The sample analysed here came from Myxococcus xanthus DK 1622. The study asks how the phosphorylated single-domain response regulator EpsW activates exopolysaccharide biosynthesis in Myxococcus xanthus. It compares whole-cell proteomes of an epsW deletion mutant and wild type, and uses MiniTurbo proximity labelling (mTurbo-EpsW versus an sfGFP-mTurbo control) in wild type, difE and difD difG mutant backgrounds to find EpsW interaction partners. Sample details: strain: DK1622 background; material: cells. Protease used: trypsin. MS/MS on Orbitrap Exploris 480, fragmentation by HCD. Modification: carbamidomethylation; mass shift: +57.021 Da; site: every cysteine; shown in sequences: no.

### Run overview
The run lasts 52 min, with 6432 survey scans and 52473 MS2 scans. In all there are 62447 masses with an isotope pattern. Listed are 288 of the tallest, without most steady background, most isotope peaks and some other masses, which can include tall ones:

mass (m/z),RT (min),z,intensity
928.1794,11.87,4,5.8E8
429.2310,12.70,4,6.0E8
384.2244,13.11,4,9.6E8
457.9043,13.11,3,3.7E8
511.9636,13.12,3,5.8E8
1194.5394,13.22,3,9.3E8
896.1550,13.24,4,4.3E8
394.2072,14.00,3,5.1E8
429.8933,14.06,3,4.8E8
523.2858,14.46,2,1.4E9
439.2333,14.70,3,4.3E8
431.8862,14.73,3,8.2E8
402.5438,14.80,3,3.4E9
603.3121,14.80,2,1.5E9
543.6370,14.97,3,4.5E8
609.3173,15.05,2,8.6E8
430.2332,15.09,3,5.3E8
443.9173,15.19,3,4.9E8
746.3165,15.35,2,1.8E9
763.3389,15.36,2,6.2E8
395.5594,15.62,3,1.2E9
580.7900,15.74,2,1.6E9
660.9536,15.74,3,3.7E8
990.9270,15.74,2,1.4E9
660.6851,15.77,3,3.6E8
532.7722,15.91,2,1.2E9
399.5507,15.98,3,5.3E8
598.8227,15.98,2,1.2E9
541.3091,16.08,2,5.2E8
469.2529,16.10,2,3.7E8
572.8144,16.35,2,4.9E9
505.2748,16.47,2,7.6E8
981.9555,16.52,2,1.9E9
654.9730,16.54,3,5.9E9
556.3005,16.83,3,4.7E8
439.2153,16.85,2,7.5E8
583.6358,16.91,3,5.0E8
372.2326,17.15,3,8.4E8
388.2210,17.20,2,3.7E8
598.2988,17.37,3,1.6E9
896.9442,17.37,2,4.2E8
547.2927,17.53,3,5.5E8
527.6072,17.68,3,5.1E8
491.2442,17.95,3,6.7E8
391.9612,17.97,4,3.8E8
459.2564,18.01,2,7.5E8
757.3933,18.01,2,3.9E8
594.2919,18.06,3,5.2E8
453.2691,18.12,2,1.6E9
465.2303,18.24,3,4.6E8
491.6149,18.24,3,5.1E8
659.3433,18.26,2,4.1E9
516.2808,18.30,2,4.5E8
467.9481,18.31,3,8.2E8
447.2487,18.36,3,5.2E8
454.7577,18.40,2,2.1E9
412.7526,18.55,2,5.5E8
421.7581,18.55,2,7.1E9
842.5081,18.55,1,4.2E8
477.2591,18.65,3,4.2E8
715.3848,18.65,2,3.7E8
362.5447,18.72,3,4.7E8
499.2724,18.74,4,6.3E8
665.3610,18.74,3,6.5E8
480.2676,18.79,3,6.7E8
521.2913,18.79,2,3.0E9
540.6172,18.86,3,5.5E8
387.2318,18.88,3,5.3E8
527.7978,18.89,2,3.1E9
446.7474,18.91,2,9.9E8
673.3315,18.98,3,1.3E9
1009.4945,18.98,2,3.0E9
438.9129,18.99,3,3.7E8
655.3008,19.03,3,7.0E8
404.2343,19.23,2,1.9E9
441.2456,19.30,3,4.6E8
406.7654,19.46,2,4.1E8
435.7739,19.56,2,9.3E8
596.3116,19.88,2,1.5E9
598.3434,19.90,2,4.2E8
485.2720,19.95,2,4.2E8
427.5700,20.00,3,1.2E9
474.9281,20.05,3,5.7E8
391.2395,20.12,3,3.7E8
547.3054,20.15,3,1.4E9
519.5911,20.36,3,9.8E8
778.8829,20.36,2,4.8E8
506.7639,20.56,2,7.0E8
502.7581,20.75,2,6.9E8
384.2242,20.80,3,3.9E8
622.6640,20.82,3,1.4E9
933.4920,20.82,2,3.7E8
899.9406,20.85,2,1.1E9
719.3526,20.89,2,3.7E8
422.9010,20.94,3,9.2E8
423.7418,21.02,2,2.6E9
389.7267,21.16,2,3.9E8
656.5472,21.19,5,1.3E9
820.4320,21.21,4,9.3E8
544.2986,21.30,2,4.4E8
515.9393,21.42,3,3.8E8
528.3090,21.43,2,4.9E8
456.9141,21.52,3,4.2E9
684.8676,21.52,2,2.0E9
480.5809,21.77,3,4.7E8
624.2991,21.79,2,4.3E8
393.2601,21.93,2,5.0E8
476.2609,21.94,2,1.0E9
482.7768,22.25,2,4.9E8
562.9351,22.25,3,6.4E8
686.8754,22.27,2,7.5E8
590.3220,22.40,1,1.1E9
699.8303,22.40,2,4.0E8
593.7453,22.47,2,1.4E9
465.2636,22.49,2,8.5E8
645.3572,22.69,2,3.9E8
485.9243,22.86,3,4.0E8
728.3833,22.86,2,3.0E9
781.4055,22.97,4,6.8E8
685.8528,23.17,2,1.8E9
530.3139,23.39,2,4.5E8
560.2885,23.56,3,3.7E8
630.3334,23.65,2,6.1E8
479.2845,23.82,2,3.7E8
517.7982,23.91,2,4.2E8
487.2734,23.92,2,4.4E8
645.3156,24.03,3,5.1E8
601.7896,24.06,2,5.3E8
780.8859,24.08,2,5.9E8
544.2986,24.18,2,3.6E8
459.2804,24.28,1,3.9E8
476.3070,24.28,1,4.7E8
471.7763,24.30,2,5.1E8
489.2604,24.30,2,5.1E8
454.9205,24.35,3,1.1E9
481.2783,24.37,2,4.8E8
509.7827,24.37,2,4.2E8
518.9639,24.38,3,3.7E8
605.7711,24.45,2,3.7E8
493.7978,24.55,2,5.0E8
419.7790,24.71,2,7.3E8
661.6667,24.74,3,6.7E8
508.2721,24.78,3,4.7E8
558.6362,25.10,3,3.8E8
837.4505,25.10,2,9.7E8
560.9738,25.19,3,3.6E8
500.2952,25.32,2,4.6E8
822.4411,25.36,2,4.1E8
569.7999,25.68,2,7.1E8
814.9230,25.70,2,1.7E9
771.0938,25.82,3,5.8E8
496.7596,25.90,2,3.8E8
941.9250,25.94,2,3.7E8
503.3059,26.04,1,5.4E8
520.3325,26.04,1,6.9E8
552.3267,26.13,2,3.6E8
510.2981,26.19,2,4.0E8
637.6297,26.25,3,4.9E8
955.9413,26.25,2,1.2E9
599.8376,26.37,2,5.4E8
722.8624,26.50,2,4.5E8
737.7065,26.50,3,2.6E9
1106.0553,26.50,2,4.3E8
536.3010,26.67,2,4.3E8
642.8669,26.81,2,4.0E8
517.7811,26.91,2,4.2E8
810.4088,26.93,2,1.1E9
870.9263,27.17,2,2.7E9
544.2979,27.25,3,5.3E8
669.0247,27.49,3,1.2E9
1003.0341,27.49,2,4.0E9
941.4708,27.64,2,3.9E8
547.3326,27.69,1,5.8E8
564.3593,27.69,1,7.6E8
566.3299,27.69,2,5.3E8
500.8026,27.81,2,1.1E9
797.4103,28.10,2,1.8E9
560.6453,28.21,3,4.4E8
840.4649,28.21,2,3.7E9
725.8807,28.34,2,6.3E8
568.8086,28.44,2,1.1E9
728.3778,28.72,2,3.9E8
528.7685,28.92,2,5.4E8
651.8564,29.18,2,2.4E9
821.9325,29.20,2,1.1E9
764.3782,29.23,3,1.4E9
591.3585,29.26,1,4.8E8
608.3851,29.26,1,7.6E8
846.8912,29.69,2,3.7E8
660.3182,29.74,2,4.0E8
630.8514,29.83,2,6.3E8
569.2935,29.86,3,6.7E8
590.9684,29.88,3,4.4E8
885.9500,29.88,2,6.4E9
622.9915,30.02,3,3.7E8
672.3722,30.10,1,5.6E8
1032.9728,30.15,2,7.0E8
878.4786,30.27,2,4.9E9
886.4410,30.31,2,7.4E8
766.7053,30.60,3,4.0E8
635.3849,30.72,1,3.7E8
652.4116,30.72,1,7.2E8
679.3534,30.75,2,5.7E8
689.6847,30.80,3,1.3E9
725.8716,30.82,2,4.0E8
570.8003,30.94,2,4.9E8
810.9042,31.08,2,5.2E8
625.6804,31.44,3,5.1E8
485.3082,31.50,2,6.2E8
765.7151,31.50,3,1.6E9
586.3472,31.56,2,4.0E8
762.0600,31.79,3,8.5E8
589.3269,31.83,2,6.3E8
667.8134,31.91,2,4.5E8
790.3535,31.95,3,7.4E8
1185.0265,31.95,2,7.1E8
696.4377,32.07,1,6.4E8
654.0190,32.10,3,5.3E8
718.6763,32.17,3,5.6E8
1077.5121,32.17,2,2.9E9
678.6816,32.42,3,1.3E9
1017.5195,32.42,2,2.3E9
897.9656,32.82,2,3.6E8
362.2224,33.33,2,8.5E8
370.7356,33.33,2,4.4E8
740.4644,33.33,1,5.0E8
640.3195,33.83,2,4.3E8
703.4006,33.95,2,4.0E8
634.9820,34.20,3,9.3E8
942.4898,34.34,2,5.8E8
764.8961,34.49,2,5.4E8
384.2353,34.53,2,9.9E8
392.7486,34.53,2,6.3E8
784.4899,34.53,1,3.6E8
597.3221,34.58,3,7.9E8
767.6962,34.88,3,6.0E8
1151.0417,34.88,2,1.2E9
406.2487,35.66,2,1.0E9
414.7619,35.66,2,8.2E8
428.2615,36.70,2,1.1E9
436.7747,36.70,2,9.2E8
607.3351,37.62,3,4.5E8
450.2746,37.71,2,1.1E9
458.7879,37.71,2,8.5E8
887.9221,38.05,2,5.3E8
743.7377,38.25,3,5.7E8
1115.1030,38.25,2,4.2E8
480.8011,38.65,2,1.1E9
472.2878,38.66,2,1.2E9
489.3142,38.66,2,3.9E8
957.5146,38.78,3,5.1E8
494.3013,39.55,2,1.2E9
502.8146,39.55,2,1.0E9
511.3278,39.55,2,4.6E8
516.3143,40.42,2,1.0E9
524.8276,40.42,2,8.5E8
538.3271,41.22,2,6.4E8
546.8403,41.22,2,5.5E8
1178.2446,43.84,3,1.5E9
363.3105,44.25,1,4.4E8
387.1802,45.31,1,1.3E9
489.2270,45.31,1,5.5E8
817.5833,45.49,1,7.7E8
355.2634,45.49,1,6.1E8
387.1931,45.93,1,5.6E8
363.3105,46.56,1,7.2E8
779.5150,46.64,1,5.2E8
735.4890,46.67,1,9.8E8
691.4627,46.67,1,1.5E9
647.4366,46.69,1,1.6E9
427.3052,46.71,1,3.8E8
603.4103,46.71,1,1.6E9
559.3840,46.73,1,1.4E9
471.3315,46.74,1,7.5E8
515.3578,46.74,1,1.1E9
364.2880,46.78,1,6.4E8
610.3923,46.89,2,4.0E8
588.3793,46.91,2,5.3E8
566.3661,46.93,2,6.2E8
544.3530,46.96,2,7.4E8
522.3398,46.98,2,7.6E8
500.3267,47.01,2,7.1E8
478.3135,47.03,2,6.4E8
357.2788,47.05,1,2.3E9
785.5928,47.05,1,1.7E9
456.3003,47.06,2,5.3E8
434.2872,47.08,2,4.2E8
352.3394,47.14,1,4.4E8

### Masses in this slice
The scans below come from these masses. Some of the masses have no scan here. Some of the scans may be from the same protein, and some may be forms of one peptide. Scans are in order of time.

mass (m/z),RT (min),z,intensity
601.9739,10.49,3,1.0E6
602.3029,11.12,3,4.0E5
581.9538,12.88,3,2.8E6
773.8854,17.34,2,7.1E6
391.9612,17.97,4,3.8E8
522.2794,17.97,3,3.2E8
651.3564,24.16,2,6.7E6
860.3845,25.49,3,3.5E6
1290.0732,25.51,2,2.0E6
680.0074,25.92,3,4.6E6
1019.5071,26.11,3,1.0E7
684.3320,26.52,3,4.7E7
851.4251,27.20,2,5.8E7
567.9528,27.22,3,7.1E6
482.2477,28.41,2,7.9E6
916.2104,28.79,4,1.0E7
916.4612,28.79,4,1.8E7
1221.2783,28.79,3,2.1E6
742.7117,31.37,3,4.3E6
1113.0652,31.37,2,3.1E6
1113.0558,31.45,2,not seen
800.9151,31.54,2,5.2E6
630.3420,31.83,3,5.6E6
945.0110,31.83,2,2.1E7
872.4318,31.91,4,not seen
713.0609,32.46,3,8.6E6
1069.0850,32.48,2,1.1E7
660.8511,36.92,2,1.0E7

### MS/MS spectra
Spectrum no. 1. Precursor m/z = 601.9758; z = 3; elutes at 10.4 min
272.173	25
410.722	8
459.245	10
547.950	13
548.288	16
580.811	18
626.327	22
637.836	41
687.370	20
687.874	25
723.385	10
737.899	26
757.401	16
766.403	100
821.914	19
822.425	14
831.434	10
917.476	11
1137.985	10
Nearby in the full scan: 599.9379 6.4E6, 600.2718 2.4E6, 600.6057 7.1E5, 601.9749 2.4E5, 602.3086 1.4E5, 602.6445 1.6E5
Fragment assignments:
272.173 y2
410.722 y8^2
459.245 y9^2
580.811 y11^2
626.327 y6
637.836 y12^2
687.370 y13^2
687.874 y13^2 13C
723.385 y7
737.899 y14^2
757.401 y15-18^2
766.403 y15^2
821.914 y16-17^2
917.476 y9
Likeliest peptide: GSQGTVNSRPPPPGAEPR, 99%
From: Serine/threonine protein kinase (MXAN_6570, Q1CY31)

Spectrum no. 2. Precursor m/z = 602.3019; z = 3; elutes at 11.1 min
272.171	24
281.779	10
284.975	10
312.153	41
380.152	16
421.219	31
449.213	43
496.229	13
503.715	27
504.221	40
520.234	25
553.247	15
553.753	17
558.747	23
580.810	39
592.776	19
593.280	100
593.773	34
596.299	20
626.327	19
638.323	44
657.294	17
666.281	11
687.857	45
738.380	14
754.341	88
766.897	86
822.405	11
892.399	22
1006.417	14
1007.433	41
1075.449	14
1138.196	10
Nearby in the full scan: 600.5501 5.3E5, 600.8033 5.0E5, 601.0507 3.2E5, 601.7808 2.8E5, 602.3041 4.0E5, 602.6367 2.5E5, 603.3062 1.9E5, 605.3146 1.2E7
Relative to scan 1, this peptide measures about 0.98 Da heavier. Shared peaks include that scan's y2, y6 and y11^2. Shifted by that mass, divided by the ion's charge: that scan's y12^2 to 638.323, y13^2 to 687.857, y14^2 to 738.380, y15^2 to 766.897.
Fragment assignments:
272.171 y2
580.810 y11^2
596.299 prec-18^3
626.327 y6
638.323 y12^2
687.857 y13^2
738.380 y14^2
766.897 y15^2
822.405 y16-17^2
Likeliest peptide: GSQGTVN(deam)SRPPPPGAEPR, 90%
From: Serine/threonine protein kinase (MXAN_6570, Q1CY31)

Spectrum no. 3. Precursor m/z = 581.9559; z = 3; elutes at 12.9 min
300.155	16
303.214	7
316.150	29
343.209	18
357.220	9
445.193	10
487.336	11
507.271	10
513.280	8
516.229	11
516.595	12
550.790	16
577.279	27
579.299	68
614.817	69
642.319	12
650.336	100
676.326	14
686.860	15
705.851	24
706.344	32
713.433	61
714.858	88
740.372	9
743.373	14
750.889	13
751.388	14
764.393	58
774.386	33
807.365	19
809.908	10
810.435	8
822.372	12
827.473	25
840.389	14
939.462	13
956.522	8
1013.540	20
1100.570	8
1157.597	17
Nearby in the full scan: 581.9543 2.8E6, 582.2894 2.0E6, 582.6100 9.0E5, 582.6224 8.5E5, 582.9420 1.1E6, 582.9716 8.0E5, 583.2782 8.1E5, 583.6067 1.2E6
Fragment assignments:
300.155 int(VEA)
303.214 y2
316.150 b3
357.220 y6^2
445.193 b4
487.336 y4
507.271 y9^2
516.229 b5
550.790 y10^2
579.299 y11^2
614.817 y12^2
650.336 y13^2
705.851 y14-18^2
706.344 y14-17^2
713.433 y6
714.858 y14^2
764.393 y15^2
827.473 y7
956.522 y8
1013.540 y9
1100.570 y10
1157.597 y11
Likeliest peptide: SEVEAAGSGENPEALRK, 99%
From: Serine/threonine protein kinase (MXAN_6570, Q1CY31)

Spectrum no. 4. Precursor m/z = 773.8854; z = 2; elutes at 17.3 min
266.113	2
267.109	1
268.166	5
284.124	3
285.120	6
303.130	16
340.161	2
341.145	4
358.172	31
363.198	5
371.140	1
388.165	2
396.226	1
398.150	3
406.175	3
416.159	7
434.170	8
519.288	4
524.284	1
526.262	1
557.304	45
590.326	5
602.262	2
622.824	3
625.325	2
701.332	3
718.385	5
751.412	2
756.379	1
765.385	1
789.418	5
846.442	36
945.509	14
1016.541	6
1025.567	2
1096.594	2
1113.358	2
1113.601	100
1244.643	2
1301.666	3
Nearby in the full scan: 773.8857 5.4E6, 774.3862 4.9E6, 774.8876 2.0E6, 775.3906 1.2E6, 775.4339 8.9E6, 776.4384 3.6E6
Fragment assignments:
268.166 int(PAV)
285.120 b4-18
303.130 b4
363.198 y3
396.226 int(PAVGA)
406.175 a5
416.159 b5-18
434.170 b5
519.288 y5
524.284 int(PAVGAQ)
557.304 y12^2
590.326 y6
602.262 b7
622.824 y13^2
701.332 b8
718.385 y7
789.418 y8
846.442 y9
945.509 y10
1016.541 y11
1113.601 y12
1244.643 y13
1301.666 y14
Likeliest peptide: SSAGMPAVGAQAGVSTR, 99%
From: Serine/threonine protein kinase (MXAN_6570, Q1CY31)

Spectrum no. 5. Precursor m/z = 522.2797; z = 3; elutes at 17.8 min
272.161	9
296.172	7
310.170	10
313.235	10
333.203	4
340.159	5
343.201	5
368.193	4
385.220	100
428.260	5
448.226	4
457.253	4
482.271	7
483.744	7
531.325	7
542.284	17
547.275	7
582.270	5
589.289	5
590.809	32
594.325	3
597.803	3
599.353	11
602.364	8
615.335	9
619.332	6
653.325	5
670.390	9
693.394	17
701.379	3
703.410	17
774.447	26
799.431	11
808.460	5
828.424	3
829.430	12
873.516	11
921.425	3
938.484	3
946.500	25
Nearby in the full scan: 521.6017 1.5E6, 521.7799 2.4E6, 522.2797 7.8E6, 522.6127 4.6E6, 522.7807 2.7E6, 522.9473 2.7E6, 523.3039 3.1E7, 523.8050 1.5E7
Fragment assignments:
310.170 b5^2
368.193 b3-17
385.220 b3
448.226 b7^2
482.271 b4
483.744 b8^2
542.284 y9^2
582.270 int(PHFEA)
589.289 b10^2
590.809 y10^2
599.353 y5
619.332 b5
653.325 b11^2
670.390 y6
799.431 y7
946.500 y8
Likeliest peptide: RLDPHFEAPNQIK, 99%
From: Glutamine synthetase (glnA, Q1DDV0)

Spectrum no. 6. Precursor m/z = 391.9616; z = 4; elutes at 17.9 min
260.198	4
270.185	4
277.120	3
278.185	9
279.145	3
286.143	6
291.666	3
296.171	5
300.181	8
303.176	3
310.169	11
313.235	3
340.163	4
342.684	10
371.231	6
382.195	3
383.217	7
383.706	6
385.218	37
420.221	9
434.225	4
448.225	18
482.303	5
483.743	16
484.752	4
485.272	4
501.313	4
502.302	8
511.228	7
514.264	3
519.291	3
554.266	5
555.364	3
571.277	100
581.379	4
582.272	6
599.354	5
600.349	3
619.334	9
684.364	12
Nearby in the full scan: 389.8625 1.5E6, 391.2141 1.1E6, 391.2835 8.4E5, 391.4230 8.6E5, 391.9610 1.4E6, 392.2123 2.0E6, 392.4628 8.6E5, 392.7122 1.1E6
Same neutral mass as scan 5, at another charge and at about the same time. Recurring here: that scan's b3, b5, b5^2, b7^2, b8^2 and y5.
Fragment assignments:
260.198 y2
291.666 y5-17^2
300.181 y5^2
310.169 b5^2
340.163 int(PNQ)
371.231 y3-17
383.706 b6^2
385.218 b3
448.225 b7^2
483.743 b8^2
485.272 y4-17
502.302 y4
582.272 int(PHFEA)
599.354 y5
619.334 b5
Likeliest peptide: RLDPHFEAPNQIK, 99%
From: Glutamine synthetase (glnA, Q1DDV0)

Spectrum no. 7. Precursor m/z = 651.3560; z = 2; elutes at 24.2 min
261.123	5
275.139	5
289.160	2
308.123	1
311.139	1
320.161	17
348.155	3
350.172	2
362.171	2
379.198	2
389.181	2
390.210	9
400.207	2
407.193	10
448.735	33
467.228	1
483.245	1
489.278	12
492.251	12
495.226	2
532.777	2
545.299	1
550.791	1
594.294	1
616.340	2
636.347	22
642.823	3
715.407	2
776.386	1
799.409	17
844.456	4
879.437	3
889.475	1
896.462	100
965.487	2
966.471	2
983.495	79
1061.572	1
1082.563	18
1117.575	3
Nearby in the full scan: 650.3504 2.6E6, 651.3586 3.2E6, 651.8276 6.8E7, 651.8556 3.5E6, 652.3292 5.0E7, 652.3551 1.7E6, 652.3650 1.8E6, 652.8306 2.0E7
Fragment assignments:
545.299 y5
550.791 y11-17^2
616.340 y6
715.407 y7
844.456 y8
1117.575 y11
Likeliest peptide: AISSVEVAALDAR, 90%
From: Serine/threonine protein kinase (MXAN_6570, Q1CY31)
Probably co-isolated: GYVSPYFVTNR, charge 2, m/z 651.83; its peaks: y2 289.160, b3 320.161, y3 390.210, b4 407.193, y4 489.278, y5 636.347, y6 799.409, y7 896.462, y8 983.495, y9 1082.563

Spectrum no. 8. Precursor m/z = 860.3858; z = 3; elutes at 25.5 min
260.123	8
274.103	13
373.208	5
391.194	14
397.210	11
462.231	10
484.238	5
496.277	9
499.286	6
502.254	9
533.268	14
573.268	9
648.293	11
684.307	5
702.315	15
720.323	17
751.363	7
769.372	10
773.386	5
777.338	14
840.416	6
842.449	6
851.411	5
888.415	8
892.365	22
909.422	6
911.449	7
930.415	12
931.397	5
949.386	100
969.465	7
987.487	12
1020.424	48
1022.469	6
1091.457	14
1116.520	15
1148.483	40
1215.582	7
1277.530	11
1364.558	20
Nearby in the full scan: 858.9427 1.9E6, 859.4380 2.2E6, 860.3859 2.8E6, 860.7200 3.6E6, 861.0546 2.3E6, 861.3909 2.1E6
Fragment assignments:
260.123 b3
274.103 int(SEG)
373.208 b4
391.194 y3
397.210 int(PAVE)
462.231 y4
484.238 b5-18
496.277 int(PAVEV)
502.254 b5
533.268 y5
648.293 y6
702.315 b7-18
720.323 b7
777.338 y7
888.415 b9
892.365 y8
930.415 y19^2
949.386 y9
969.465 b10-18
987.487 b10
1020.424 y10
1091.457 y11
1116.520 b11
1148.483 y12
1277.530 y13
1364.558 y14
Likeliest peptide: TSALESMPAVEVSEGAAGDEDAASER, 99%
From: Serine/threonine protein kinase (MXAN_6570, Q1CY31)

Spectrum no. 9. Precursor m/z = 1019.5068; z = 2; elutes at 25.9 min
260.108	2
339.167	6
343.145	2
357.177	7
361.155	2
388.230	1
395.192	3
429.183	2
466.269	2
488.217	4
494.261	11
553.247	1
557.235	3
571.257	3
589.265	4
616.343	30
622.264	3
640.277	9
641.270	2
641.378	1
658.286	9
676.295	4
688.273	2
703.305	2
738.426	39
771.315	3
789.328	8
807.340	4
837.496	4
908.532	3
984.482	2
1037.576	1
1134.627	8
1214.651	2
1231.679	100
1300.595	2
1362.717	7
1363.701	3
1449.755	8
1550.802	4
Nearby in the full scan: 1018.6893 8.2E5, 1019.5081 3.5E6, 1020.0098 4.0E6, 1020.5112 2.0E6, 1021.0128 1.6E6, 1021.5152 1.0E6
Fragment assignments:
260.108 int(QM)
339.167 b3-18
343.145 int(QMT-18)
357.177 b3
361.155 int(QMT)
388.230 y4
395.192 int(PPEA)
488.217 b4
494.261 int(PPEAV)
571.257 b5-18
589.265 b5
616.343 y13^2
641.378 y7
658.286 b6-18
676.295 b6
738.426 y8
789.328 b7-18
807.340 b7
837.496 y9
908.532 y10
1037.576 y11
1134.627 y12
1214.651 y13-17
1231.679 y13
1300.595 b12
1362.717 y14
1449.755 y15
1550.802 y16
Likeliest peptide: EVQMTSMPPEAVPPGVAAAR, 99%
From: Serine/threonine protein kinase (MXAN_6570, Q1CY31)

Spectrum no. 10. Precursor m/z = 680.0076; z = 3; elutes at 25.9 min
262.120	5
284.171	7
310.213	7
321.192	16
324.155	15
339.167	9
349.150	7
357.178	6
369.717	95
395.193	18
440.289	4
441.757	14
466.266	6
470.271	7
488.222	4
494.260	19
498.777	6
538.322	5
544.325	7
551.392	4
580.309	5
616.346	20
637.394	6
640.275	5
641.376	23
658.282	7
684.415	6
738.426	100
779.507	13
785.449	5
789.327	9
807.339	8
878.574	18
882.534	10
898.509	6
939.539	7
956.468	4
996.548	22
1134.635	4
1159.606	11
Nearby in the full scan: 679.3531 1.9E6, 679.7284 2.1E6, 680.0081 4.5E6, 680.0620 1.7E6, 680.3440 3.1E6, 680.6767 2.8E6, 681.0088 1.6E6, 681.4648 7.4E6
Same neutral mass as scan 9, at another charge and at about the same time. Shared peaks include scan 9's b3, b4, b7, y7, y8, y12 and y13^2.
Fragment assignments:
321.192 y7^2
324.155 int(PPE)
339.167 b3-18
357.178 b3
369.717 y8^2
395.193 int(PPEA)
470.271 y5-17
488.222 b4
494.260 int(PPEAV)
544.325 y6
616.346 y13^2
641.376 y7
658.282 b6-18
738.426 y8
789.327 b7-18
807.339 b7
1134.635 y12
Likeliest peptide: EVQMTSMPPEAVPPGVAAAR, 85% or EVQMTAM(ox)PPEAVPPGVAAAR, 5%
More than one sequence is compatible with the scan.
From: Serine/threonine protein kinase (MXAN_6570, Q1CY31)
Probably co-isolated: KLPVIVEVYGGPTTTVVHK, charge 3, m/z 679.73; its peaks: y2 284.171, b5 551.392, b7 779.507, b8 878.574, y10 996.548

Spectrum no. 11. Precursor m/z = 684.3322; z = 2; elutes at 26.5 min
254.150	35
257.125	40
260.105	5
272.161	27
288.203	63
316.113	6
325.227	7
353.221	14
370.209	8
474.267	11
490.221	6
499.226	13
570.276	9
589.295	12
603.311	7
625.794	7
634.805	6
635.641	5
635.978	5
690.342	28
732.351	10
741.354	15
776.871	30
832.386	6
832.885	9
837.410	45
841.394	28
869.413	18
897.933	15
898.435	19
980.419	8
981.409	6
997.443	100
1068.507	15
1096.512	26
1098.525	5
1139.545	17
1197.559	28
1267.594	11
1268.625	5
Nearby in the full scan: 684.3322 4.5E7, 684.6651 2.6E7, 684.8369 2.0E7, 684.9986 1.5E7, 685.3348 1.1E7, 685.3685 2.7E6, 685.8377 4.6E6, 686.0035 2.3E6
Fragment assignments:
254.150 b3-18
260.105 int(VC)
272.161 b3
353.221 b4-18
474.267 y4
490.221 y8-18^2
499.226 y8^2
589.295 y5
690.342 y6
837.410 y7
980.419 y8-17
997.443 y8
1096.512 y9
1197.559 y10
Likeliest peptide: AVTVCFTDLEGR, 99%
From: Glutamine synthetase (glnA, Q1DDV0)
Probably co-isolated: AGQLEADVQAAQHEAEDLR, charge 3, m/z 684.33; its peaks: b3 257.125, y2 288.203, b4 370.209, y5 603.311, y6 732.351, y7 869.413, y9 1068.507, y10 1139.545

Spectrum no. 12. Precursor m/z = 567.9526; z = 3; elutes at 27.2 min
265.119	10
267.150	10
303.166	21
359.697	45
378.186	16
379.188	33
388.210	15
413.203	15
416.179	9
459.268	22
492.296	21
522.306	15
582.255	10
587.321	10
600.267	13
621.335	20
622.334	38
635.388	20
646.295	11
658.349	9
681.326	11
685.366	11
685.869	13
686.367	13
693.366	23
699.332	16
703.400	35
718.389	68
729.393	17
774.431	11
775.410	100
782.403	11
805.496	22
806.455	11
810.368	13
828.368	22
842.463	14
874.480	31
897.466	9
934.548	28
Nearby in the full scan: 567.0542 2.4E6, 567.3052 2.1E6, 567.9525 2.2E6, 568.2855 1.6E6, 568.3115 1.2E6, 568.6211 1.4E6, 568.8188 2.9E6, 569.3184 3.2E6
Fragment assignments:
359.697 y6^2
388.210 y7^2
413.203 int(PSVE)
416.179 b4
492.296 y4
582.255 b6-18
600.267 b6
621.335 y5
681.326 b7-18
699.332 b7
718.389 y6
775.410 y7
810.368 b8-18
828.368 b8
874.480 y8
Likeliest peptide: QDTAPSVEVGPEAFVR, 99%
From: Serine/threonine protein kinase (MXAN_6570, Q1CY31)

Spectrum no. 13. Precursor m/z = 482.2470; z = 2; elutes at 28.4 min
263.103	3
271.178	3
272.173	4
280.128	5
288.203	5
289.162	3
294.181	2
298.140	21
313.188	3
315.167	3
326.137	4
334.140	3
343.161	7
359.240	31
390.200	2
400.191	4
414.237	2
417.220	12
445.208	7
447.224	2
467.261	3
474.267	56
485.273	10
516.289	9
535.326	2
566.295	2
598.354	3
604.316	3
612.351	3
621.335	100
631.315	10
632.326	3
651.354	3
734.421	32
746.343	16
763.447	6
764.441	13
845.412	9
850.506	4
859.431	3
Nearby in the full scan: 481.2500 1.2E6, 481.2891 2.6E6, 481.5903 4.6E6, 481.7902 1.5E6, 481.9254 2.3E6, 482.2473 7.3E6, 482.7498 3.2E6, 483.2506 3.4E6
Fragment assignments:
263.103 int(FD)
271.178 y2-17
288.203 y2
315.167 a3
326.137 b3-17
334.140 int(FDA)
343.161 b3
359.240 y3
447.224 int(IFDA)
474.267 y4
604.316 y5-17
621.335 y5
734.421 y6
Likeliest peptide: DNIFDAIR, 99%
From: Glutamine synthetase (glnA, Q1DDV0)

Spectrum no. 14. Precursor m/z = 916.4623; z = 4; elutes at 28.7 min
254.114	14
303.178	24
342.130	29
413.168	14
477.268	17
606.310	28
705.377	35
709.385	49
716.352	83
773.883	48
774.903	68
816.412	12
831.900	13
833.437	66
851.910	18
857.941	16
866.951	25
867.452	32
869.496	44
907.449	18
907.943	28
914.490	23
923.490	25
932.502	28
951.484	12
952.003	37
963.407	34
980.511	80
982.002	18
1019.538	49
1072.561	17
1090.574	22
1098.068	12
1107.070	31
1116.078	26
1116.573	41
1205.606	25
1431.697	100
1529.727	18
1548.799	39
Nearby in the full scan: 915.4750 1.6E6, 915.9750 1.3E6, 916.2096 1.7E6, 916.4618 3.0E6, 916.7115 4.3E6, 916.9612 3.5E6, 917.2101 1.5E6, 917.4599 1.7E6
Fragment assignments:
342.130 int(PED)
413.168 int(PEDA)
477.268 y5
606.310 y6
705.377 y7
709.385 b13^2
716.352 y14^2
774.903 b14^2
816.412 y8-17
833.437 y8
851.910 y17^2
857.941 b16-18^2
866.951 b16^2
867.452 b16^2 13C
914.490 y9-18
923.490 b17^2
932.502 y9
952.003 b18^2
980.511 b19^2
1019.538 y10
1072.561 b21^2
1090.574 y11
1107.070 b22-18^2
1116.078 b22^2
1116.573 b22^2 13C
1205.606 y12
1431.697 y14
1548.799 b14
Likeliest peptide: ALLPSHMRPTELAMPSLGGPSSPEDASVQVESTAAK with an M+1 precursor, 90%
From: Serine/threonine protein kinase (MXAN_6570, Q1CY31)

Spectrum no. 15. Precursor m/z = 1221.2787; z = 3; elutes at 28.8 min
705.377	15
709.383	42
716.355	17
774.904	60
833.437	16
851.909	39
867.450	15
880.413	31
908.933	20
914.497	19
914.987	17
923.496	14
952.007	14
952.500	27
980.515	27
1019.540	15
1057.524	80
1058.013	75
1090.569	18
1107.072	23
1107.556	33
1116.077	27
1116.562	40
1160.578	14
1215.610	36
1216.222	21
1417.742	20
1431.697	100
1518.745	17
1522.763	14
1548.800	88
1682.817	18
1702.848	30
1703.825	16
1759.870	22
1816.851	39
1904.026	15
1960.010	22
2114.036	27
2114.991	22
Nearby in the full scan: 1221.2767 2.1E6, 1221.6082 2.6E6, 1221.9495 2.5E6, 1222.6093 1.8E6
Fragment assignments:
705.377 y7
709.383 b13^2
716.355 y14^2
774.904 b14^2
833.437 y8
851.909 y17^2
880.413 y18^2
908.933 y19^2
914.497 y9-18
914.987 b17-17^2
923.496 b17^2
952.007 b18^2
952.500 b18^2 13C
980.515 b19^2
1019.540 y10
1057.524 y22^2
1090.569 y11
1107.072 b22-18^2
1107.556 b22-17^2
1116.077 b22^2
1215.610 prec-17^3
1417.742 b13
1431.697 y14
1518.745 y15
1548.800 b14
1682.817 y33^2
1816.851 y19
1960.010 b19
2114.036 y22
Likeliest peptide: ALLPSHMRPTELAMPSLGGPSSPEDASVQVESTAAK, 90%
From: Serine/threonine protein kinase (MXAN_6570, Q1CY31)

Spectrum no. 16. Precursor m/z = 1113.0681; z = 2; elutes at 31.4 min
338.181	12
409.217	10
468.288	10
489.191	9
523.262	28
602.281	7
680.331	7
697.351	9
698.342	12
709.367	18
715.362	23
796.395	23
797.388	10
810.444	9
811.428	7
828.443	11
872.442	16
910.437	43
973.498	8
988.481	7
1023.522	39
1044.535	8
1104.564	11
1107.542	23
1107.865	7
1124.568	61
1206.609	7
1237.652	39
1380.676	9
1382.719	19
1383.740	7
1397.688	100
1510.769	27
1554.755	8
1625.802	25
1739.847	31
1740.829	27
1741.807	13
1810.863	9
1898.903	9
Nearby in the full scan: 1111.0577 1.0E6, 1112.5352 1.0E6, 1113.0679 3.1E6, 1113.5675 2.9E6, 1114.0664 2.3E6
Fragment assignments:
338.181 y2
409.217 y3
468.288 b5-18
523.262 y4
697.351 b7-18
698.342 b7-17
709.367 y6
715.362 b7
796.395 y7
810.444 b8-18
811.428 b8-17
828.443 b8
910.437 y8
988.481 b9
1023.522 y9
1104.564 prec-17^2
1107.542 y10-17
1124.568 y10
1237.652 y11
1380.676 y12-17
1397.688 y12
1510.769 y13
1625.802 y14
1739.847 y15
1810.863 y16
Likeliest peptide: LLTSANDICLTLNSSVNAYR, 50% or ILTSANDICLTLNSSVNAYR, 50%
Leucine and isoleucine cannot be told apart here.
From: Glutamine synthetase (glnA, Q1DDV0)

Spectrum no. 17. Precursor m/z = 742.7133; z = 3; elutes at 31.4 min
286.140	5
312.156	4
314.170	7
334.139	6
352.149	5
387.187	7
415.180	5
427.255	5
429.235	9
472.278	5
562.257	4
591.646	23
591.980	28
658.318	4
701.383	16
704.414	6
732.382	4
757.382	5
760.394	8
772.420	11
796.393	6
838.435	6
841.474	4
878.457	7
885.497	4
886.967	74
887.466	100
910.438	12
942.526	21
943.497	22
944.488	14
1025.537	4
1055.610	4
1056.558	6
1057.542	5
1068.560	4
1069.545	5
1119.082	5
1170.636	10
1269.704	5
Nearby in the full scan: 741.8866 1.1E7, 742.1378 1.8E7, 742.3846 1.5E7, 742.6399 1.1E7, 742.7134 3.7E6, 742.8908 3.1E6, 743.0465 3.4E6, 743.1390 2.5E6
Fragment assignments:
796.393 y7
910.438 y8
Likeliest peptide: LLTSANDICLTLNSSVNAYR with an M+1 precursor, 30% or ILTSANDICLTLNSSVNAYR with an M+1 precursor, 30%
Leucine and isoleucine cannot be told apart here.
From: Glutamine synthetase (glnA, Q1DDV0), if the peptide is right

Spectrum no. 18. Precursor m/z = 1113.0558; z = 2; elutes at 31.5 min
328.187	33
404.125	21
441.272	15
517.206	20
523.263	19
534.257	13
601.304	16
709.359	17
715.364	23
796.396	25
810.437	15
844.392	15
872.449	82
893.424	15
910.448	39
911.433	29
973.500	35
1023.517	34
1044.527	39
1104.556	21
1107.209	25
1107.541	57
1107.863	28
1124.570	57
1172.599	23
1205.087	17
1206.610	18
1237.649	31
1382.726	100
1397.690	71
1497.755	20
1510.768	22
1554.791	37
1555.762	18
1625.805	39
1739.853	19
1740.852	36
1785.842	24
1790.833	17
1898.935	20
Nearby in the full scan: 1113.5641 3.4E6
Fragment assignments:
523.263 y4
709.359 y6
715.364 b7
796.396 y7
810.437 b8-18
893.424 y8-17
910.448 y8
1023.517 y9
1104.556 prec-17^2
1107.541 y10-17
1124.570 y10
1237.649 y11
1397.690 y12
1510.768 y13
1625.805 y14
1739.853 y15
1740.852 y15 13C
Likeliest peptide: LLTSANDICLTLNSSVNAYR, 45% or ILTSANDICLTLNSSVNAYR, 45%
Leucine and isoleucine cannot be told apart here.
From: Glutamine synthetase (glnA, Q1DDV0)

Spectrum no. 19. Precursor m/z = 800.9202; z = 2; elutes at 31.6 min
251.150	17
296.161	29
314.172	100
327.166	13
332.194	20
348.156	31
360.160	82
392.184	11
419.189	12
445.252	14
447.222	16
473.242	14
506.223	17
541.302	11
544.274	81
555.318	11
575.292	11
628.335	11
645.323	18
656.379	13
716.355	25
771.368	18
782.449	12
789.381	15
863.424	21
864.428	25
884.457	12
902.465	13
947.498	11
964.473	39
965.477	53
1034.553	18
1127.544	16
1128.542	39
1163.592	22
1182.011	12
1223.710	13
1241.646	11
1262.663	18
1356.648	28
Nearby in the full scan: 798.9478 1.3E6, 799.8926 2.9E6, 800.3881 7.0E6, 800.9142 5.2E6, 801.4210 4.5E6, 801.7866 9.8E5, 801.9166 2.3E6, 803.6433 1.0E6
Fragment assignments:
296.161 y3-18
314.172 y3
327.166 int(GAPT)
348.156 b3
419.189 b4
506.223 b5
541.302 y6
555.318 int(PSVIAS)
628.335 y7
771.368 b8-18
789.381 b8
884.457 b9-18
902.465 b9
Likeliest peptide: AFEASPSVIASVGAPTP, 90%
From: Serine/threonine protein kinase (MXAN_6570, Q1CY31)

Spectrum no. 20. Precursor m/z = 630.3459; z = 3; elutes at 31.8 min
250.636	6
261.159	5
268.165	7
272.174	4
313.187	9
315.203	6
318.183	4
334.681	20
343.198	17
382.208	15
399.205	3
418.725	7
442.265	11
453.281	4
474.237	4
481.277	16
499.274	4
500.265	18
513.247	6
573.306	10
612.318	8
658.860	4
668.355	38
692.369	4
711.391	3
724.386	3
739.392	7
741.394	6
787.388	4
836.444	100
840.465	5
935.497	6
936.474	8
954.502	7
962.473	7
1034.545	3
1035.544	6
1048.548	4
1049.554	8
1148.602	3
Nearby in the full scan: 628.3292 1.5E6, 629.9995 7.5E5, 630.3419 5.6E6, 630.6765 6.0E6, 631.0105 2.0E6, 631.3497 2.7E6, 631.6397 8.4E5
Fragment assignments:
250.636 y4^2
268.165 int(PAV)
272.174 y2
313.187 int(VNV)
315.203 a4
334.681 y6^2
343.198 b4
382.208 int(PAVN)
399.205 int(VMPA)
418.725 y8^2
442.265 b5
481.277 int(PAVNV)
500.265 y4
573.306 b6
658.860 y13^2
668.355 y6
724.386 y14^2
739.392 y7
741.394 b8
836.444 y8
840.465 b9
954.502 b10
1049.554 y10
Likeliest peptide: SGVVVMPAVNVPAPAPMPR, 90%
From: Serine/threonine protein kinase (MXAN_6570, Q1CY31)

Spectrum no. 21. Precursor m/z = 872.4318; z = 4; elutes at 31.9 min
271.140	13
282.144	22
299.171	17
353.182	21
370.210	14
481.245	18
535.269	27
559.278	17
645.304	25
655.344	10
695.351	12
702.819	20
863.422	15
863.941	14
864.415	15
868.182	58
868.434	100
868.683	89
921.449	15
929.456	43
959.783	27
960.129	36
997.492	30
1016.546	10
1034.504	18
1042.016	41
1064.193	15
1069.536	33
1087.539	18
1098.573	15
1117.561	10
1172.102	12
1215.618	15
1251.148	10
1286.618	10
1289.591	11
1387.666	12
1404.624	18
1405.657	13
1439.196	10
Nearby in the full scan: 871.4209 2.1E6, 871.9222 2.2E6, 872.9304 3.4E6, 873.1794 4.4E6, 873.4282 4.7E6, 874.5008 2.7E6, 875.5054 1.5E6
Fragment assignments:
271.140 int(AAQ)
282.144 b3-17
299.171 b3
353.182 b4-17
370.210 b4
481.245 b5-17
559.278 y10^2
645.304 y12^2
868.182 prec-17^4
868.434 prec-17^4 13C
868.683 prec-17^4 13C2
1117.561 y10
1289.591 y12
1387.666 b13-18
1405.657 b13
Likeliest peptide: QVAAQLDCTASFLPKPVTGVNGN(deam)GMHMNLSLSK, 60%
From: Glutamine synthetase (glnA, Q1DDV0), if the peptide is right

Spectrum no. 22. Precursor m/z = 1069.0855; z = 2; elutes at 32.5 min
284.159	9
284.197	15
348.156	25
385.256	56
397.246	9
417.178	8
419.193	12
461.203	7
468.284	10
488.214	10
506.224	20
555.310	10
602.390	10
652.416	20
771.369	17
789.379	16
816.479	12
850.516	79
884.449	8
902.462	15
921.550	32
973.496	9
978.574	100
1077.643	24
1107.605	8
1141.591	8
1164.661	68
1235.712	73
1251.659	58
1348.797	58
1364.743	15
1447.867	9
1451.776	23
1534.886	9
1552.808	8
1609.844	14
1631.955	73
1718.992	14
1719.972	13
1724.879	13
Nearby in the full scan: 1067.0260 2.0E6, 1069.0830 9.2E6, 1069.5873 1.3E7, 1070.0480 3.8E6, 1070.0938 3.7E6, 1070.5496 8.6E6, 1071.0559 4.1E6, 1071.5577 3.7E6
Against scan 19, the neutral mass is about 536.33 Da heavier. Shared peaks include scan 19's b3, b4, b5, b8 and b9. Shifted by that mass: scan 19's y3 to 850.516 (y8 here), y6 to 1077.643 (y11 here).
Fragment assignments:
284.159 int(PSV)
348.156 b3
385.256 y3
397.246 int(PSVI)
419.193 b4
468.284 int(PSVIA)
488.214 b5-18
506.224 b5
555.310 int(PSVIAS)
652.416 y6
771.369 b8-18
789.379 b8
816.479 y17^2
850.516 y8
884.449 b9-18
902.462 b9
921.550 y9
973.496 b10
978.574 y10
1077.643 y11
1141.591 b12-18
1235.712 y13
1348.797 y14
1447.867 y15
1534.886 y16
1631.955 y17
1718.992 y18
Likeliest peptide: AFEASPSVIASVGAPTPAVPLR, 99%
From: Serine/threonine protein kinase (MXAN_6570, Q1CY31)
Probably co-isolated: VLAMDGTSISGGEGYVTAGLLK, charge 2, m/z 1070.06; its peaks: b3 284.197, y6 602.390, y11 1107.605, y13 1251.659, y14 1364.743, y15 1451.776, y17 1609.844, y18 1724.879

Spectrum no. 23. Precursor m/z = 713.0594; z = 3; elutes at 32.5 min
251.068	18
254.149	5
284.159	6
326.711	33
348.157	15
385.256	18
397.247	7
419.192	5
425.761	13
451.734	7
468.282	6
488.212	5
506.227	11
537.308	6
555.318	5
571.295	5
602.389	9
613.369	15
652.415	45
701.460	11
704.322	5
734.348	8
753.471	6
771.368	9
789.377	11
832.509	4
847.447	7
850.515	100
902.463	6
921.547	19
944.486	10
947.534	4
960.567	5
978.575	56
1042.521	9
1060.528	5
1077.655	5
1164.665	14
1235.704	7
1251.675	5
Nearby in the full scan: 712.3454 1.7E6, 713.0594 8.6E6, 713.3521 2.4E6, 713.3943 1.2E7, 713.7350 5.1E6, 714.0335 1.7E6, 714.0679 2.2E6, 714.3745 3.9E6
Same neutral mass as scan 22, in a different charge state and at about the same time. Shared peaks include scan 22's b8, b9, y3, y6, y8, y9, y10 and y13.
Fragment assignments:
284.159 int(PSV)
326.711 y6^2
348.157 b3
385.256 y3
397.247 int(PSVI)
419.192 b4
425.761 y8^2
468.282 int(PSVIA)
488.212 b5-18
506.227 b5
555.318 int(PSVIAS)
652.415 y6
771.368 b8-18
789.377 b8
832.509 y8-18
850.515 y8
902.463 b9
921.547 y9
960.567 y10-18
978.575 y10
1042.521 b11-18
1060.528 b11
1164.665 y12
1235.704 y13
Likeliest peptide: AFEASPSVIASVGAPTPAVPLR, 99%
From: Serine/threonine protein kinase (MXAN_6570, Q1CY31)

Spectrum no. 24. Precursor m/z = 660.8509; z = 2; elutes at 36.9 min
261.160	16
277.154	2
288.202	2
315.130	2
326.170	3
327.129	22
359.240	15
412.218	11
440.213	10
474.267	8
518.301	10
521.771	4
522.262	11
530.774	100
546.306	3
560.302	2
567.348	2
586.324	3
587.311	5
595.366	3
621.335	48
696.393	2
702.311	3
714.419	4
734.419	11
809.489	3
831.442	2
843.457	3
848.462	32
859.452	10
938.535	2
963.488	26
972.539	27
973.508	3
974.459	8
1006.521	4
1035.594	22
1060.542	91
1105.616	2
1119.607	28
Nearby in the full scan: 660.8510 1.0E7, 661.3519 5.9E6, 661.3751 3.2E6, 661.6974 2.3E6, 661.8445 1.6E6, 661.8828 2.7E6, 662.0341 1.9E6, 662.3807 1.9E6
Compared with scan 13, the neutral mass is about 357.21 Da heavier. The peaks in common include scan 13's y2, y3, y4, y5 and y6.
Fragment assignments:
261.160 b2
288.202 y2
326.170 int(LPD)
327.129 int(PDN)
359.240 y3
440.213 int(LPDN)
474.267 y4
521.771 y9-18^2
522.262 y9-17^2
530.774 y9^2
587.311 y10^2
621.335 y5
702.311 int(PDNIFD)
734.419 y6
831.442 y7-17
848.462 y7
963.488 y8
1060.542 y9
Likeliest peptide: FLPDNIFDAIR, 99%
From: Glutamine synthetase (glnA, Q1DDV0)
Probably co-isolated: AENFSLATLPETLALVHR, charge 3, m/z 661.36; its peaks: b3 315.130, y5 595.366, y8 938.535, y9 1035.594

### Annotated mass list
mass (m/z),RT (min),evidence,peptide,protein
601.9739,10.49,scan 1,GSQGTVNSRPPPPGAEPR,Serine/threonine protein kinase (Q1CY31)
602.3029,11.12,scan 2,GSQGTVN(deam)SRPPPPGAEPR,Serine/threonine protein kinase (Q1CY31)
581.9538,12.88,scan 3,SEVEAAGSGENPEALRK,Serine/threonine protein kinase (Q1CY31)
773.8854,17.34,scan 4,SSAGMPAVGAQAGVSTR,Serine/threonine protein kinase (Q1CY31)
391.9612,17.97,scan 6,RLDPHFEAPNQIK,glnA
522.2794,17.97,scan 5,RLDPHFEAPNQIK,glnA
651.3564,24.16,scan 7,AISSVEVAALDAR,Serine/threonine protein kinase (Q1CY31)
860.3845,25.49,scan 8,TSALESMPAVEVSEGAAGDEDAASER,Serine/threonine protein kinase (Q1CY31)
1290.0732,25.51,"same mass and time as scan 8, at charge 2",TSALESMPAVEVSEGAAGDEDAASER,Serine/threonine protein kinase (Q1CY31)
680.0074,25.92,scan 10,EVQMTSMPPEAVPPGVAAAR,Serine/threonine protein kinase (Q1CY31)
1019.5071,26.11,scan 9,EVQMTSMPPEAVPPGVAAAR,Serine/threonine protein kinase (Q1CY31)
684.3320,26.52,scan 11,AVTVCFTDLEGR,glnA
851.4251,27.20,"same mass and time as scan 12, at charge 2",QDTAPSVEVGPEAFVR,Serine/threonine protein kinase (Q1CY31)
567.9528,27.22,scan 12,QDTAPSVEVGPEAFVR,Serine/threonine protein kinase (Q1CY31)
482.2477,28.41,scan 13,DNIFDAIR,glnA
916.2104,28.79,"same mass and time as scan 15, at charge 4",ALLPSHMRPTELAMPSLGGPSSPEDASVQVESTAAK,Serine/threonine protein kinase (Q1CY31)
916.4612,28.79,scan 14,ALLPSHMRPTELAMPSLGGPSSPEDASVQVESTAAK with an M+1 precursor,Serine/threonine protein kinase (Q1CY31)
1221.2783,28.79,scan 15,ALLPSHMRPTELAMPSLGGPSSPEDASVQVESTAAK,Serine/threonine protein kinase (Q1CY31)
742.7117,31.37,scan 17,LLTSANDICLTLNSSVNAYR with an M+1 precursor (only a guess),"glnA, if the peptide is right"
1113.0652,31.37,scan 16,LLTSANDICLTLNSSVNAYR (I or L uncertain),glnA
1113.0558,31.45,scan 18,LLTSANDICLTLNSSVNAYR (I or L uncertain),glnA
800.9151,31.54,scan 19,AFEASPSVIASVGAPTP,Serine/threonine protein kinase (Q1CY31)
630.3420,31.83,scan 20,SGVVVMPAVNVPAPAPMPR,Serine/threonine protein kinase (Q1CY31)
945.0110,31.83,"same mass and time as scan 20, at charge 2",SGVVVMPAVNVPAPAPMPR,Serine/threonine protein kinase (Q1CY31)
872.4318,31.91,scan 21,QVAAQLDCTASFLPKPVTGVNGN(deam)GMHMNLSLSK (uncertain),"glnA, if the peptide is right"
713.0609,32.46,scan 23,AFEASPSVIASVGAPTPAVPLR,Serine/threonine protein kinase (Q1CY31)
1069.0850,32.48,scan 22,AFEASPSVIASVGAPTPAVPLR,Serine/threonine protein kinase (Q1CY31)
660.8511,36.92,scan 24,FLPDNIFDAIR,glnA

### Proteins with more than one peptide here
- Scans 1, 2, 3, 4, 7, 8, 9, 10, 12, 14, 15, 19, 20, 22 and 23: 11 peptides of Serine/threonine protein kinase (MXAN_6570, Q1CY31). These scans cover residues 443-458, 478-533, 541-580, 589-633, 696-725 and 1211-1227 of its 1243 residues.
- Scans 5, 6, 11, 13, 16, 18 and 24: 5 peptides of Glutamine synthetase (glnA, Q1DDV0). These scans cover residues 53-64, 315-347 and 410-420 of its 479 residues. Scans 17 and 21 may belong here too.